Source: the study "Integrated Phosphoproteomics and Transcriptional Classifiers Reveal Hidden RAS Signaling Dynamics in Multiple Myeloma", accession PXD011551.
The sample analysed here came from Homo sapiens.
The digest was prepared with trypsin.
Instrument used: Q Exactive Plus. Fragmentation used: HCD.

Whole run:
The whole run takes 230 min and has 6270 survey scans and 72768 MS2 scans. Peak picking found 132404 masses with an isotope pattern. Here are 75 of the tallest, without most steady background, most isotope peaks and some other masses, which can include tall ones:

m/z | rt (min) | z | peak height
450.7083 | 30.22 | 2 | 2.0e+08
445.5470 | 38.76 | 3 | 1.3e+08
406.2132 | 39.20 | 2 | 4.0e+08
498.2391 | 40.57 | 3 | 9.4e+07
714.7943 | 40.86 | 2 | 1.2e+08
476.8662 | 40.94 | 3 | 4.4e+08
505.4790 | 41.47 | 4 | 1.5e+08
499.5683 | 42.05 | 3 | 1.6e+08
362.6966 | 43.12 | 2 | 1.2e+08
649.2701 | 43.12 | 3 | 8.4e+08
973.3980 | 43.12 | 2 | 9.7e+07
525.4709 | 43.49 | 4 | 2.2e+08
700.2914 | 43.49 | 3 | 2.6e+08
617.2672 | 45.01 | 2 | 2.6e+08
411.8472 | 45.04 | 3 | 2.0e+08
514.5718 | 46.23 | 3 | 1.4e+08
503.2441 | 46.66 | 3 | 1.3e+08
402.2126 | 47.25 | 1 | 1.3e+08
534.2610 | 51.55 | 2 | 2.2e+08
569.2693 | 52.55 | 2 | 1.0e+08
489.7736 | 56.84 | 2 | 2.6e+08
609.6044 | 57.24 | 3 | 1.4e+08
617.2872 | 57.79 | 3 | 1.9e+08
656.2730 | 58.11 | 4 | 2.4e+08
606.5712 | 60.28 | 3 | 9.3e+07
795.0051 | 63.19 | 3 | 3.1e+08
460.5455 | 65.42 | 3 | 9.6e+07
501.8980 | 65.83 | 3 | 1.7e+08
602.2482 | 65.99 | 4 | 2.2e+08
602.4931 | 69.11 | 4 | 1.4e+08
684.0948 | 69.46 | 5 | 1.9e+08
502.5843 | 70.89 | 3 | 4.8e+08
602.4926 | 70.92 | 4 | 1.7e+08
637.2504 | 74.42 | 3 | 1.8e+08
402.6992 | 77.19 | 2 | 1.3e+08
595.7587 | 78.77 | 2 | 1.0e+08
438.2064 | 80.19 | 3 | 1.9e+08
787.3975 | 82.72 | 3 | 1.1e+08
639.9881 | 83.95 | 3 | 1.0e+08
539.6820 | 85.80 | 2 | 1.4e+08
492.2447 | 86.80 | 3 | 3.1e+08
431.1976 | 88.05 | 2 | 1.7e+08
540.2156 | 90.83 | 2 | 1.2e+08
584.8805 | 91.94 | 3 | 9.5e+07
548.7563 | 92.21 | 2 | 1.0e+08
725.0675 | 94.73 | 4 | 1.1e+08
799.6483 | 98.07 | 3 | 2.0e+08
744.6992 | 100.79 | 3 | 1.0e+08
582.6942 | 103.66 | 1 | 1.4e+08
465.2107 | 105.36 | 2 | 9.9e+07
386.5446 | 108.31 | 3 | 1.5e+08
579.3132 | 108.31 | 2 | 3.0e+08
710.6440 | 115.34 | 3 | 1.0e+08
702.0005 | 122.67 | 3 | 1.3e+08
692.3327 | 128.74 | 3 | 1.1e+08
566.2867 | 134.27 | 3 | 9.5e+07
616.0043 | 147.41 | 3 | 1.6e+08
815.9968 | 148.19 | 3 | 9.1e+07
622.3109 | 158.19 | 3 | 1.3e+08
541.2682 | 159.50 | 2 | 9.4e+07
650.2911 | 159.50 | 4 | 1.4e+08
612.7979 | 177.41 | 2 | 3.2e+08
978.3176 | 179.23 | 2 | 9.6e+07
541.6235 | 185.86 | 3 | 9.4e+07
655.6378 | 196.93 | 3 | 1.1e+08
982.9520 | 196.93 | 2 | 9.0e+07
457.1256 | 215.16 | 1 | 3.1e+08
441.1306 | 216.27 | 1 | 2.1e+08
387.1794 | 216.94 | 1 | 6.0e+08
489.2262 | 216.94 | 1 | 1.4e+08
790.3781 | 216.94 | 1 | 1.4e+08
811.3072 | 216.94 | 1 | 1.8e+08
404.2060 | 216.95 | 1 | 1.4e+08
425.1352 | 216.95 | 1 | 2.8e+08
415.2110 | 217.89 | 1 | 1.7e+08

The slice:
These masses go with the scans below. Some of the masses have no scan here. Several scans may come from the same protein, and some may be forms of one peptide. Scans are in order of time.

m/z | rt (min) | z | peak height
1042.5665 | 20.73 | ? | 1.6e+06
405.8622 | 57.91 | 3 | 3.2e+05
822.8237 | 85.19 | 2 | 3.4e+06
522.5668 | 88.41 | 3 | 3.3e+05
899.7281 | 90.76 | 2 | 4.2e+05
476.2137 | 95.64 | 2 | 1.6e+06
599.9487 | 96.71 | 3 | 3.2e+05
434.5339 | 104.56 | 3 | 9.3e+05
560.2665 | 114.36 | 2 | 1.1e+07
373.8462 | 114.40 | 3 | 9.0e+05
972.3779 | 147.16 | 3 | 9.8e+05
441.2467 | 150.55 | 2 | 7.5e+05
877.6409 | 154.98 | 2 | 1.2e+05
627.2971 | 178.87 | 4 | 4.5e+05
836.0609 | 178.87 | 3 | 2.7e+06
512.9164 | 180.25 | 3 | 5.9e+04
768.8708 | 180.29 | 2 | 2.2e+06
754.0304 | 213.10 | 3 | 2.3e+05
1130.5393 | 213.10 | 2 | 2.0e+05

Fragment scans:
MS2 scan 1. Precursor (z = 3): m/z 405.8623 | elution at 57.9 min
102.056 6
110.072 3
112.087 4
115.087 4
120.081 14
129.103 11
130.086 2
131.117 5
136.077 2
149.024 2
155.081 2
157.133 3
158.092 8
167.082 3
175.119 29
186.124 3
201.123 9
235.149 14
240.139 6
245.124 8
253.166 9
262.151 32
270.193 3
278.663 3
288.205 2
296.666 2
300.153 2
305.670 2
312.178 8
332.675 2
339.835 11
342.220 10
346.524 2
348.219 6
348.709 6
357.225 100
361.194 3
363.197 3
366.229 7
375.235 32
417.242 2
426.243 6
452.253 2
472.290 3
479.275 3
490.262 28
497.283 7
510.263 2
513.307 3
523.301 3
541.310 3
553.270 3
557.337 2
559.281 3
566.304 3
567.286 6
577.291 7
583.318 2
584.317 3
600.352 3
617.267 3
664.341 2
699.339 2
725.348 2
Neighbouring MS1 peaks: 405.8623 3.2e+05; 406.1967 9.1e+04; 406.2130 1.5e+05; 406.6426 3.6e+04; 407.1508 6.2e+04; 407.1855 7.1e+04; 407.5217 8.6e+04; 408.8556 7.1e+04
Marked peaks:
357.225 y3-H2O
262.151 y2
375.235 y3
175.119 y1
490.262 y4
201.123 int LS
253.166 b2-NH3
245.124 y2-NH3
158.092 y1-NH3
577.291 y5
112.087 R-NH3 immonium
186.124 b3²⁺
270.193 b2
559.281 y5-H2O
541.310 b5-H3PO4
Candidates, best first: {"LRTS(ph)TSDLSR": "likely, 65%", "LRTST(ph)SDLSR": "unlikely, 15%", "LRT(ph)STSDLSR": "unlikely, 15%"}
Source protein: Rho GTPase-activating protein 21 (ARHGAP21, Q5T5U3)

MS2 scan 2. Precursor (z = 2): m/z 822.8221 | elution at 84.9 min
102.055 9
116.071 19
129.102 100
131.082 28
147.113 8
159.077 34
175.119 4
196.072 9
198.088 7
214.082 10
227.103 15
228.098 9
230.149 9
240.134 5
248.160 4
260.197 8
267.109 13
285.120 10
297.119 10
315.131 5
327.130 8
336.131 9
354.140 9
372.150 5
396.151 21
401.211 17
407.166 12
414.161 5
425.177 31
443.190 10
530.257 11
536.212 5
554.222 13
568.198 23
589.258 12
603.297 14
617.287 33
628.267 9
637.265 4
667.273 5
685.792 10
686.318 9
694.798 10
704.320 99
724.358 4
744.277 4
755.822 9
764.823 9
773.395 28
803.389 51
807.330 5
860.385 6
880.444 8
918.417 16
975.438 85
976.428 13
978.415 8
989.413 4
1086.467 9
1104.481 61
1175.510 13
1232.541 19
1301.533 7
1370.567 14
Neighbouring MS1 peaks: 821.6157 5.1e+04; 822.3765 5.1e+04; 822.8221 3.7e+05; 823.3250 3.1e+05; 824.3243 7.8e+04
Marked peaks:
704.320 y6
975.438 y9
1104.481 y10
803.389 y7
159.077 b2
617.287 y5
131.082 a2
116.071 y1
1232.541 y12
401.211 y3
918.417 y8
227.103 y2-H2O
1175.510 y11
530.257 y4
694.798 y14-H3PO4²⁺
443.190 b6-H3PO4
1086.467 y10-H2O
228.098 b3-H3PO4
102.055 E immonium
372.150 b5-H3PO4
315.131 b4-H3PO4
744.277 b9-H3PO4
Candidates, best first: {"SAS(ph)SGAEGDVSSEREP": "possible, 60%", "SASS(ph)GAEGDVSSEREP": "possible, 40%"}
Source protein: D-aminoacyl-tRNA deacylase 1 (DTD1, Q8TEA8)

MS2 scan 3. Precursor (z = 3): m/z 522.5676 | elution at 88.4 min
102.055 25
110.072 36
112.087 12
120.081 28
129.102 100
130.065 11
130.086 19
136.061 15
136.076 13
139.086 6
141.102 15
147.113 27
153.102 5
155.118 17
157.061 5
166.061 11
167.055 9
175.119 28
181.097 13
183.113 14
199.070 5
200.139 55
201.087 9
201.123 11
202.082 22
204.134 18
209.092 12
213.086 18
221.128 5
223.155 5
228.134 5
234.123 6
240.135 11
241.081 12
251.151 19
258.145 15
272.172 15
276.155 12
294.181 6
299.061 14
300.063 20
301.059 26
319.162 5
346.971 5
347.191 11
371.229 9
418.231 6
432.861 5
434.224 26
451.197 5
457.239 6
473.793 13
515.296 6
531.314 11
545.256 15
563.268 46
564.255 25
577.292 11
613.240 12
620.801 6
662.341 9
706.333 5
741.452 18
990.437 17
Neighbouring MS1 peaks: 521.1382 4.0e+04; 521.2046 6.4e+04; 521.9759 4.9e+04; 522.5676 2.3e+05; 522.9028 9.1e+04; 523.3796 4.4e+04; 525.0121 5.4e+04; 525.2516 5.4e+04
Marked peaks:
129.102 y1-H2O
200.139 a2
563.268 y5
110.072 H immonium
147.113 y1
434.224 y4
564.255 y11-H3PO4²⁺
102.055 E immonium
130.086 y1-NH3
990.437 y10-H3PO4
545.256 y5-H2O
258.145 y2-H2O
613.240 y11²⁺
276.155 y2
347.191 y3
662.341 y6
228.134 b2
Candidates, best first: {"NIIHGS(ph)DSVESAEK": "possible, 55%", "NIIHGSDS(ph)VESAEK": "possible, 45%"}
Source protein: Nucleoside diphosphate kinase A (NME1, P15531)

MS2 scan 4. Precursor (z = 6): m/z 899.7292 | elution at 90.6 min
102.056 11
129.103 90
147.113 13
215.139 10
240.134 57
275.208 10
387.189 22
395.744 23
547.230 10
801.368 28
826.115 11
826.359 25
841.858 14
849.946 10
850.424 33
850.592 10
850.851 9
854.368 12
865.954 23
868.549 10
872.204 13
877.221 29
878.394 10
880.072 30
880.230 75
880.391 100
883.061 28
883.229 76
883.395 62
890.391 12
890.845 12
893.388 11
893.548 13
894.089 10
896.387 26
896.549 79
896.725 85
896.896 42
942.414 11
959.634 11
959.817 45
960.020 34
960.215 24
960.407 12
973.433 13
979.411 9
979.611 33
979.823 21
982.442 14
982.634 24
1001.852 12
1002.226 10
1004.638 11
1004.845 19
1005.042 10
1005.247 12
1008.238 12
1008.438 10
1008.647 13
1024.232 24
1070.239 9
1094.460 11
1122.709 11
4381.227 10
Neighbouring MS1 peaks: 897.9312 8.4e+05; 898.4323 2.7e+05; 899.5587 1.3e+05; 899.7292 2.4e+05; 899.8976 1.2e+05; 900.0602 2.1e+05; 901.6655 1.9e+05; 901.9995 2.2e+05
Marked peaks: no assignments
Candidates, best first: no reliable match

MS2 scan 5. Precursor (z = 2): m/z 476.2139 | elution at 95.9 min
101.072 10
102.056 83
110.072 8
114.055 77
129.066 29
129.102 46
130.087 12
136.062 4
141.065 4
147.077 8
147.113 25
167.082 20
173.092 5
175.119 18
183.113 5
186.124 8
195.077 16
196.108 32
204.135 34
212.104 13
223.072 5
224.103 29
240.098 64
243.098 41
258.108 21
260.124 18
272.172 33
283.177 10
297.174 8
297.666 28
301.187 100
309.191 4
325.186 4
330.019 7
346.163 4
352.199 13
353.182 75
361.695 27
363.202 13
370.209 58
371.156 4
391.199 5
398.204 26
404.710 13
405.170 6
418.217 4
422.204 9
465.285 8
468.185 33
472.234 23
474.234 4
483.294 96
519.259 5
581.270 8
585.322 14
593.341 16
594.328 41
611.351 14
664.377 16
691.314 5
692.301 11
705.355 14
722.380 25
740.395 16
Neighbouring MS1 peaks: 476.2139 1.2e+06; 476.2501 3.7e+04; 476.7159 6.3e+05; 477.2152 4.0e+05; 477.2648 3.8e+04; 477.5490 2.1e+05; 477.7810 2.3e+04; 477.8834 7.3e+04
Marked peaks:
301.187 y3
483.294 y5-H3PO4
102.056 E immonium
114.055 b1
370.209 y4-H3PO4
129.102 y1-H2O
243.098 b2
204.135 y2
468.185 y4
147.113 y1
740.395 y7-H3PO4
611.351 y6-H3PO4
130.087 y1-NH3
692.301 y6-NH3
101.072 Q immonium
283.177 y3-H2O
186.124 y2-H2O
581.270 y5
691.314 y6-H2O
371.156 b3
346.163 y6-H2O²⁺
Candidates, best first: {"(ac)-AEQLS(ph)PGK": "confident, 99%"}
Source protein: E3 ubiquitin-protein ligase RNF113A (RNF113A, O15541)

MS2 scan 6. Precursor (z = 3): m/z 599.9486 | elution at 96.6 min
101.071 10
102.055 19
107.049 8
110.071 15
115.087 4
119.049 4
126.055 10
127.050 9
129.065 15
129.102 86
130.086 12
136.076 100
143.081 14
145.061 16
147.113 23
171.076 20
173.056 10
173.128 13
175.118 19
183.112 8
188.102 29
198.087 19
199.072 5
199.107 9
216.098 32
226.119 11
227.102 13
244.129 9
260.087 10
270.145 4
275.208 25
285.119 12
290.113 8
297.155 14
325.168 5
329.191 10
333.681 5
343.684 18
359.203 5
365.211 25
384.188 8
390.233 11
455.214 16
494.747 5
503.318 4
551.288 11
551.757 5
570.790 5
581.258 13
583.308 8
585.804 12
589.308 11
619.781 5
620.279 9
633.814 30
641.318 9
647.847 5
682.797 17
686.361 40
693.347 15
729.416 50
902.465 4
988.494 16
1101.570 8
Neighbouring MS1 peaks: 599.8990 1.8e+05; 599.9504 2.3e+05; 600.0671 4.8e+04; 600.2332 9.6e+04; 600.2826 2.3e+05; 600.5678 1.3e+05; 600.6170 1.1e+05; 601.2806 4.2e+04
Marked peaks:
129.102 y1-H2O
729.416 y6
216.098 b2
188.102 a2
365.211 y6²⁺
275.208 y2
147.113 y1
198.087 b2-H2O
102.055 E immonium
988.494 y9
455.214 int DPEI
693.347 y13-H3PO4²⁺
297.155 b3-H2O
585.804 y11-H3PO4²⁺
130.086 y1-NH3
390.233 y3
551.288 y10²⁺
260.087 int SGD
101.071 Q immonium
384.188 b4-H2O
1101.570 y10
583.308 int PEIDK
494.747 y9²⁺
199.072 b2-NH3
503.318 y4
Candidates, best first: {"NTVSQS(ph)ISGDPEIDKK": "probable, 85%", "NTVS(ph)QSISGDPEIDKK": "unlikely, 10%"}
Source protein: Eukaryotic translation initiation factor 2A (EIF2A, Q9BY44)

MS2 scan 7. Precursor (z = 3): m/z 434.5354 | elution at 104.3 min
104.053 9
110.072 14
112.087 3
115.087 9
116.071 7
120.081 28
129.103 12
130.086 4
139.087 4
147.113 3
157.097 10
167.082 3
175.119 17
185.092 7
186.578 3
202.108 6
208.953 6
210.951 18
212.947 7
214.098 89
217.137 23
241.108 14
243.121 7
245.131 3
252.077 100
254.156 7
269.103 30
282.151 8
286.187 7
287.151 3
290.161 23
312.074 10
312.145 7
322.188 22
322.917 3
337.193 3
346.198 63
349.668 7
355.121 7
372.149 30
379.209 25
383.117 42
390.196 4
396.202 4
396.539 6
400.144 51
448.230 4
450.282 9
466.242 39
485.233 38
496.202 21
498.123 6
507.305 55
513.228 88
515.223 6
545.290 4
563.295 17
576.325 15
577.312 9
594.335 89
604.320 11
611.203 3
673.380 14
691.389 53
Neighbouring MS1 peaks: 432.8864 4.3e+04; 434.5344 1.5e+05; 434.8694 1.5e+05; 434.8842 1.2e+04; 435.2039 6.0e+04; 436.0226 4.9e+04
Marked peaks:
594.335 y4
513.228 b5-H3PO4
346.198 y5²⁺
691.389 y5
400.144 b4-H3PO4
576.325 y4-H2O
129.103 y1-H2O
577.312 y4-NH3
498.123 b4
130.086 y1-NH3
448.230 int RYQ
112.087 R-NH3 immonium
147.113 y1
611.203 b5
Candidates, best first: {"QS(ph)SDLPRYQK": "possible, 50%", "QSS(ph)DLPRYQK": "possible, 40%"}
Source protein: Zinc finger protein 285 (ZNF285, Q96NJ3)

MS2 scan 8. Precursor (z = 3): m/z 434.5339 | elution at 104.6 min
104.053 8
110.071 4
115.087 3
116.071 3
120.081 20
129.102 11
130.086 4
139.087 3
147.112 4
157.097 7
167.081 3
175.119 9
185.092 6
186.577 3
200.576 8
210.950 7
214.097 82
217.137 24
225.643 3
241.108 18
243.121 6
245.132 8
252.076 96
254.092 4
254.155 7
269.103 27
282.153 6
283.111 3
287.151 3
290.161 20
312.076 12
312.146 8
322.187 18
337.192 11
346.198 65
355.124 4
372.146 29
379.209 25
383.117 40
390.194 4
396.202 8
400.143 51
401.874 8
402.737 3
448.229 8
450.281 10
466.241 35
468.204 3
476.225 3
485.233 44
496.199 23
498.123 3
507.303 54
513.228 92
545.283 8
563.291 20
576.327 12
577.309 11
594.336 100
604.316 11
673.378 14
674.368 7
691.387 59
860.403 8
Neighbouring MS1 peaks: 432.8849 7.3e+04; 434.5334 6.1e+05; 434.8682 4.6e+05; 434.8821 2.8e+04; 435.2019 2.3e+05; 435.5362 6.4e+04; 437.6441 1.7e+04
Marked peaks:
594.336 y4
513.228 b5-H3PO4
346.198 y5²⁺
691.387 y5
400.143 b4-H3PO4
576.327 y4-H2O
129.102 y1-H2O
577.309 y4-NH3
448.229 int RYQ
401.874 prec-H3PO4³⁺
545.283 int PRYQ
147.112 y1
130.086 y1-NH3
498.123 b4
402.737 y6²⁺
Candidates, best first: {"QS(ph)SDLPRYQK": "possible, 50%", "QSS(ph)DLPRYQK": "possible, 40%"}
Source protein: Zinc finger protein 285 (ZNF285, Q96NJ3)

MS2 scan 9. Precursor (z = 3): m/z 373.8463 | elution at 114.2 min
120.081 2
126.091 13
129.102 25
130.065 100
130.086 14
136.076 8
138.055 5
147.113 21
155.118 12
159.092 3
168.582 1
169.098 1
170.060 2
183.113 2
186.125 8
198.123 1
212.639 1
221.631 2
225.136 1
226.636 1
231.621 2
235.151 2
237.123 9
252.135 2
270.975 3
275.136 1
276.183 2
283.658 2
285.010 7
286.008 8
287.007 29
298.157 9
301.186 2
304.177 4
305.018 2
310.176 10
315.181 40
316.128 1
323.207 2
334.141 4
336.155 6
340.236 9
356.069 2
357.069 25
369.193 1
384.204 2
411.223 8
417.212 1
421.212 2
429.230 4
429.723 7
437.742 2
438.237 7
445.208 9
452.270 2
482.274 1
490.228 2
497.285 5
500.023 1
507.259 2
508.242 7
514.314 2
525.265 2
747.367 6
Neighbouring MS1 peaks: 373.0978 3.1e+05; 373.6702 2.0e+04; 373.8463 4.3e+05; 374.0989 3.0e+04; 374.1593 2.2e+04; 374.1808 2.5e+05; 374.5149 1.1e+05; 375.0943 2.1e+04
Marked peaks:
315.181 b2
129.102 y1-H2O
147.113 y1
130.086 y1-NH3
310.176 y2
298.157 b2-NH3
136.076 Y immonium
411.223 y3
508.242 y4-NH3
497.285 b4-H3PO4
159.092 W immonium
525.265 y4
384.204 b3-H3PO4
507.259 y4-H2O
Candidates, best first: {"KWS(ph)LNTYK": "confident, 99%"}
Source protein: Arfaptin-1 (ARFIP1, P53367)

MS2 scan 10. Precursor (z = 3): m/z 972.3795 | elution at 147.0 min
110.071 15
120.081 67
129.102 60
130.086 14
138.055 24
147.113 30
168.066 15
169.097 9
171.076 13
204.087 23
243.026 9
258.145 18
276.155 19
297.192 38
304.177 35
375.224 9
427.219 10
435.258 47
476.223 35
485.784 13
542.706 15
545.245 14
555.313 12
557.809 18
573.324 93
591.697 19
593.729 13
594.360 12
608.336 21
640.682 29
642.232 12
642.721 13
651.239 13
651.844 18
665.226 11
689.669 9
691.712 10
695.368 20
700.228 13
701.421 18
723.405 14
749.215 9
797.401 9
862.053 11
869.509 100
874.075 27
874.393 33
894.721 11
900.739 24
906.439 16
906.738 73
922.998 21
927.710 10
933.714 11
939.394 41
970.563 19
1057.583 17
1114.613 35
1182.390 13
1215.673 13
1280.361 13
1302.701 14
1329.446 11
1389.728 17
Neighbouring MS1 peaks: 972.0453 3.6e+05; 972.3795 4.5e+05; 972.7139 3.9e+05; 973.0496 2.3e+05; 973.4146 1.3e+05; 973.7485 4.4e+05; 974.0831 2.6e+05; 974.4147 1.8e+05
Marked peaks: no assignments
Candidates, best first: none found

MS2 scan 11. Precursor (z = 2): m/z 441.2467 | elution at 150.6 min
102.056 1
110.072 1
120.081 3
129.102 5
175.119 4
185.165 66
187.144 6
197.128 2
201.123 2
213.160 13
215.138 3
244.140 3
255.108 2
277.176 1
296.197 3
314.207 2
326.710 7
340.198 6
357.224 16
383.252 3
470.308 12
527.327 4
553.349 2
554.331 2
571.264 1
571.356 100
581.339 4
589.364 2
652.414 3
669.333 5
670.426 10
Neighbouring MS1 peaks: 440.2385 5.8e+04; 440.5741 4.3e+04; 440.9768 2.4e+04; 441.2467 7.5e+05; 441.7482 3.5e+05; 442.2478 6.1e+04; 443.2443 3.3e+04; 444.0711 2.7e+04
Marked peaks:
571.356 y5-H3PO4
185.165 a2
357.224 y3-H3PO4
213.160 b2
470.308 y4-H3PO4
670.426 y6-H3PO4
187.144 int TL-CO
669.333 y5
175.119 y1
215.138 int TL
244.140 y2-H3PO4
296.197 b3-H2O
201.123 int VT
197.128 int TL-H2O
314.207 b3
Candidates, best first: {"LVTLLS(ph)R": "probable, 85%", "LVTLIS(ph)R": "unlikely, 10%"}
Source protein: Docking protein 3 (DOK3, Q7L591) (or a close relative)

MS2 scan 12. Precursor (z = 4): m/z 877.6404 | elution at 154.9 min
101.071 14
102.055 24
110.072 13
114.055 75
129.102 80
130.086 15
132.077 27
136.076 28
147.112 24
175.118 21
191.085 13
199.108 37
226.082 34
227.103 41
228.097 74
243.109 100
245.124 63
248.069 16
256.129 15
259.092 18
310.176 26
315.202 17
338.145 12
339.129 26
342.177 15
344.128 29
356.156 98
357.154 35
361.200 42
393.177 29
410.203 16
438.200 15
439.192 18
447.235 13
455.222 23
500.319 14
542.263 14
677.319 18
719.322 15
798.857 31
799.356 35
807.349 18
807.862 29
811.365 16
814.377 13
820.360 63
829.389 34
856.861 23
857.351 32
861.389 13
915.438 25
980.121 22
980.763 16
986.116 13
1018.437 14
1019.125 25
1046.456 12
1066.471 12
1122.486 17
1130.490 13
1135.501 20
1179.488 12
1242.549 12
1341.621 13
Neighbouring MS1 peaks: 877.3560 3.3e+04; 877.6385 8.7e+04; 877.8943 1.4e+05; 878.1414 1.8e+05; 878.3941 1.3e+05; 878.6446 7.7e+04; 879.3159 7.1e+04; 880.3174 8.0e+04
Marked peaks:
243.109 int GNA
356.156 b3
129.102 y1-H2O
114.055 b1
228.097 b2
357.154 int NGNA
344.128 int PMD
807.862 y14-H3PO4²⁺
136.076 Y immonium
310.176 y2
339.129 b3-NH3
915.438 y7
102.055 E immonium
147.112 y1
455.222 b4
856.861 y14²⁺
677.319 y5
811.365 b8
438.200 b4-NH3
130.086 y1-NH3
342.177 int NQV
1018.437 y26³⁺
542.263 y9-H3PO4²⁺
101.071 Q immonium
447.235 y3
110.072 H immonium
814.377 y6
338.145 b3-H2O
Candidates, best first: {"(ac)-ANQVNGNAVQLKEEEEPMDTSS(ph)VTHTEHYK": "likely, 75%", "(ac)-ANQVNGNAVQLKEEEEPMDTS(ph)SVTHTEHYK": "unlikely, 10%", "(ac)-ANQVNGNAVQLKEEEEPMDT(ph)SSVTHTEHYK": "unlikely, 5%"}
Source protein: Heterogeneous nuclear ribonucleoprotein R (HNRNPR, O43390)

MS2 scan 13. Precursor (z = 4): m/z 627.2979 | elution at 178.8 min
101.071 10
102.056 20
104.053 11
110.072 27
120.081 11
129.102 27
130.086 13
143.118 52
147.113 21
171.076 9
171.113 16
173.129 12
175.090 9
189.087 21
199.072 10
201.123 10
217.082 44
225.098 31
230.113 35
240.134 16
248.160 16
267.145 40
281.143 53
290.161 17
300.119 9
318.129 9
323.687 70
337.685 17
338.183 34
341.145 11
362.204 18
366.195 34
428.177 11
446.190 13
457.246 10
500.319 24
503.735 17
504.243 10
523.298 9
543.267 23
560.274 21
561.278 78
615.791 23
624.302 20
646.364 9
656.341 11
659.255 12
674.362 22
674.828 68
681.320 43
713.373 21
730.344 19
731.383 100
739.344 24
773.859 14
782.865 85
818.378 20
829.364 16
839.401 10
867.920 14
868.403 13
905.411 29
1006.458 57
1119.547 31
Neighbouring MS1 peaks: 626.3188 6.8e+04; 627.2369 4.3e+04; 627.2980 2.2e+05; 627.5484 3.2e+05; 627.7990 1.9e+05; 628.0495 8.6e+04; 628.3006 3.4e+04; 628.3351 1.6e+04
Marked peaks:
731.383 b8-H3PO4
782.865 y14²⁺
561.278 b6-H3PO4
674.828 y12²⁺
1006.458 y9
281.143 b6-H3PO4²⁺
143.118 int GL-CO
217.082 int SE
681.320 y6
230.113 y4-H2O²⁺
366.195 b8-H3PO4²⁺
338.183 b3
1119.547 y10
225.098 b2
905.411 y8
110.072 H immonium
129.102 y1-H2O
739.344 y13²⁺
615.791 y11-NH3²⁺
674.362 b7-H3PO4
560.274 y10²⁺
147.113 y1
189.087 int TS
624.302 y5
102.056 E immonium
818.378 y7
730.344 y13-H2O²⁺
362.204 y3
503.735 y9²⁺
337.685 b7-H3PO4²⁺
829.364 b8
171.113 int GL
248.160 y2
773.859 y14-H2O²⁺
867.920 y16²⁺
130.086 y1-NH3
446.190 int SETQ
659.255 b6
173.129 int SL-CO
120.081 F immonium
199.072 int SE-H2O
839.401 y15²⁺
101.071 Q immonium
201.123 int SL
171.076 int TS-H2O
300.119 int SET-H2O
318.129 int SET
Candidates, best first: {"HSLPS(ph)GLGLSETQITSHGFDNTK": "confident, 98%"}
Source protein: Arfaptin-1 (ARFIP1, P53367)

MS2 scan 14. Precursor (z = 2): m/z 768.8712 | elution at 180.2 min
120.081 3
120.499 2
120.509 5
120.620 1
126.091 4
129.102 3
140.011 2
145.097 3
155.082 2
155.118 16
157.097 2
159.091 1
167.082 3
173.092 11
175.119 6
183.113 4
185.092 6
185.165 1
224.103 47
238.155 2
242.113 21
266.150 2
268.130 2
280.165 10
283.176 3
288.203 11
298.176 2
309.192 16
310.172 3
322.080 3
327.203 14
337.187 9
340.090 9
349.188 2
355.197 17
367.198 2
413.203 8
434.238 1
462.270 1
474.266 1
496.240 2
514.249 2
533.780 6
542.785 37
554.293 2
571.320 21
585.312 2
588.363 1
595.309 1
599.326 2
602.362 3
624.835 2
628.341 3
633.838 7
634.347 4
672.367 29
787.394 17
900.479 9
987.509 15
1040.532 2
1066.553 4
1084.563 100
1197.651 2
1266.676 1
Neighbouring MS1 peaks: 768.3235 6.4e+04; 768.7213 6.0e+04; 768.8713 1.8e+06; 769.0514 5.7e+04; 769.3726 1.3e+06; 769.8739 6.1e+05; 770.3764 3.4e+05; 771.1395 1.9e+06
Marked peaks:
1084.563 y10
542.785 y10²⁺
672.367 y6
242.113 b3-H3PO4
571.320 y5
787.394 y7
355.197 b4-H3PO4
987.509 y9
288.203 y2
173.092 b2
280.165 int LPS-H2O
900.479 y8
340.090 b3
413.203 int PSLD
633.838 y12-H3PO4²⁺
185.092 int PS
533.780 y10-H2O²⁺
175.119 y1
1066.553 y10-H2O
145.097 a2
167.082 int PS-H2O
322.080 b3-H2O
157.097 int PS-CO
1197.651 y11
298.176 int LPS
599.326 y11²⁺
514.249 int PSLDT
554.293 y5-NH3
155.082 b2-H2O
474.266 y4
1266.676 y12-H3PO4
Candidates, best first: {"ATS(ph)LPSLDTPGELR": "confident, 99%"}
Source protein: Docking protein 3 (DOK3, Q7L591)

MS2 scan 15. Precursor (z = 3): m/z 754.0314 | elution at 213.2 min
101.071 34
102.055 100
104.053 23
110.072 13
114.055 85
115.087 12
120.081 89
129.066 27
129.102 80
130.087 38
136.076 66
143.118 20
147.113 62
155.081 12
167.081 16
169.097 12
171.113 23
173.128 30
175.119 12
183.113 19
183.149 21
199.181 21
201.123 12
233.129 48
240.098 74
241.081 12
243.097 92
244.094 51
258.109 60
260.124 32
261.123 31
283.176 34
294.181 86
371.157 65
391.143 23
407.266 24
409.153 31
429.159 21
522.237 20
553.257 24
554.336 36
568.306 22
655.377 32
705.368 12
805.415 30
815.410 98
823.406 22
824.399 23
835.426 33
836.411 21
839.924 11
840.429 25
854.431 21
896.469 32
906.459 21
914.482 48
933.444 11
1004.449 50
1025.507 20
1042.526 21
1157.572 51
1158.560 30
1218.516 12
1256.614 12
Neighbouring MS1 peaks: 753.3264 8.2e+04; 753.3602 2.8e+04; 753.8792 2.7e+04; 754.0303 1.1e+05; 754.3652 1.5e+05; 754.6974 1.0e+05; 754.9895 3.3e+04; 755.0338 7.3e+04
Relative to scan 5, the neutral mass is about 1308.66 Da heavier. The peaks in common include that scan's b1, b2, b3 and y1.
Marked peaks:
102.055 E immonium
815.410 y6
243.097 b2
120.081 F immonium
294.181 y2
114.055 b1
129.102 y1-H2O
240.098 int EQ-H2O
371.157 b3
147.113 y1
258.109 int EQ
244.094 int DQ
1157.572 y9
1004.449 b9
914.482 y7
130.087 y1-NH3
554.336 y4
283.176 int PGK
101.071 Q immonium
835.426 b8-H3PO4
655.377 y5
896.469 y7-H2O
409.153 int C(cam)TF
805.415 y14²⁺
407.266 y3
553.257 b5-H3PO4
171.113 int AV
391.143 int C(cam)TF-H2O
568.306 int PGKAVD
1042.526 y8
906.459 b9-H3PO4
1025.507 y8-NH3
143.118 int AV-CO
522.237 int C(cam)TFL
1218.516 b11
1256.614 y10
155.081 int PG
839.924 y15-H3PO4²⁺
Candidates, best first: {"(ac)-AEQLS(ph)PGKAVDQVC(cam)TFLFK": "confident, 99%"}
Source protein: E3 ubiquitin-protein ligase RNF113A (RNF113A, O15541)

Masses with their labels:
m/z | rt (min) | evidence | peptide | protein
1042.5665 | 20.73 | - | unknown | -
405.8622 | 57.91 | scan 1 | LRTS(ph)TSDLSR (site uncertain) | ARHGAP21
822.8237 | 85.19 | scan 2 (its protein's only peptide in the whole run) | SAS(ph)SGAEGDVSSEREP (site uncertain) | DTD1 (rests on one peptide)
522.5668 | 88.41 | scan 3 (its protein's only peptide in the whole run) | NIIHGS(ph)DSVESAEK (site uncertain) | NME1 (rests on one peptide)
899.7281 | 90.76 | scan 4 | unknown | -
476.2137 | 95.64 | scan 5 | (ac)-AEQLS(ph)PGK | RNF113A
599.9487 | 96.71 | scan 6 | NTVSQS(ph)ISGDPEIDKK (site uncertain) | EIF2A
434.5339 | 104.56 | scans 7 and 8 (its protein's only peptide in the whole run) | QS(ph)SDLPRYQK (site uncertain) | ZNF285 (rests on one peptide)
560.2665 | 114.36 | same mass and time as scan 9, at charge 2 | KWS(ph)LNTYK | ARFIP1
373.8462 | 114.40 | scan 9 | KWS(ph)LNTYK | ARFIP1
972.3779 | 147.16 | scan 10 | unknown | -
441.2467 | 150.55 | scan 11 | LVTLLS(ph)R | DOK3 (or a close relative)
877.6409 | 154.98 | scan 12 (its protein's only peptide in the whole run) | (ac)-ANQVNGNAVQLKEEEEPMDTSS(ph)VTHTEHYK (site uncertain) | HNRNPR (rests on one peptide)
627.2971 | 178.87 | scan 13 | HSLPS(ph)GLGLSETQITSHGFDNTK | ARFIP1
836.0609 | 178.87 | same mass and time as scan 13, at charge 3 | HSLPS(ph)GLGLSETQITSHGFDNTK | ARFIP1
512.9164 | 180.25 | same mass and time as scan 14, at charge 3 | ATS(ph)LPSLDTPGELR | DOK3
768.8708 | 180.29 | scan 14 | ATS(ph)LPSLDTPGELR | DOK3
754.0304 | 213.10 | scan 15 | (ac)-AEQLS(ph)PGKAVDQVC(cam)TFLFK | RNF113A
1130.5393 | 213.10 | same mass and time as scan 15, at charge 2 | (ac)-AEQLS(ph)PGKAVDQVC(cam)TFLFK | RNF113A

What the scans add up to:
- Scans 5 and 15: 2 peptides of E3 ubiquitin-protein ligase RNF113A (RNF113A, O15541). These scans cover residues 2-20 of its 343 residues.
- Scans 9 and 13: 2 peptides of Arfaptin-1 (ARFIP1, P53367). These scans cover residues 35-57 and 130-137 of its 373 residues.
- Scans 11 and 14: 2 peptides of Docking protein 3 (DOK3, Q7L591). These scans cover residues 328-341 and 478-484 of its 496 residues. 1 of the peptides could also come from a close relative.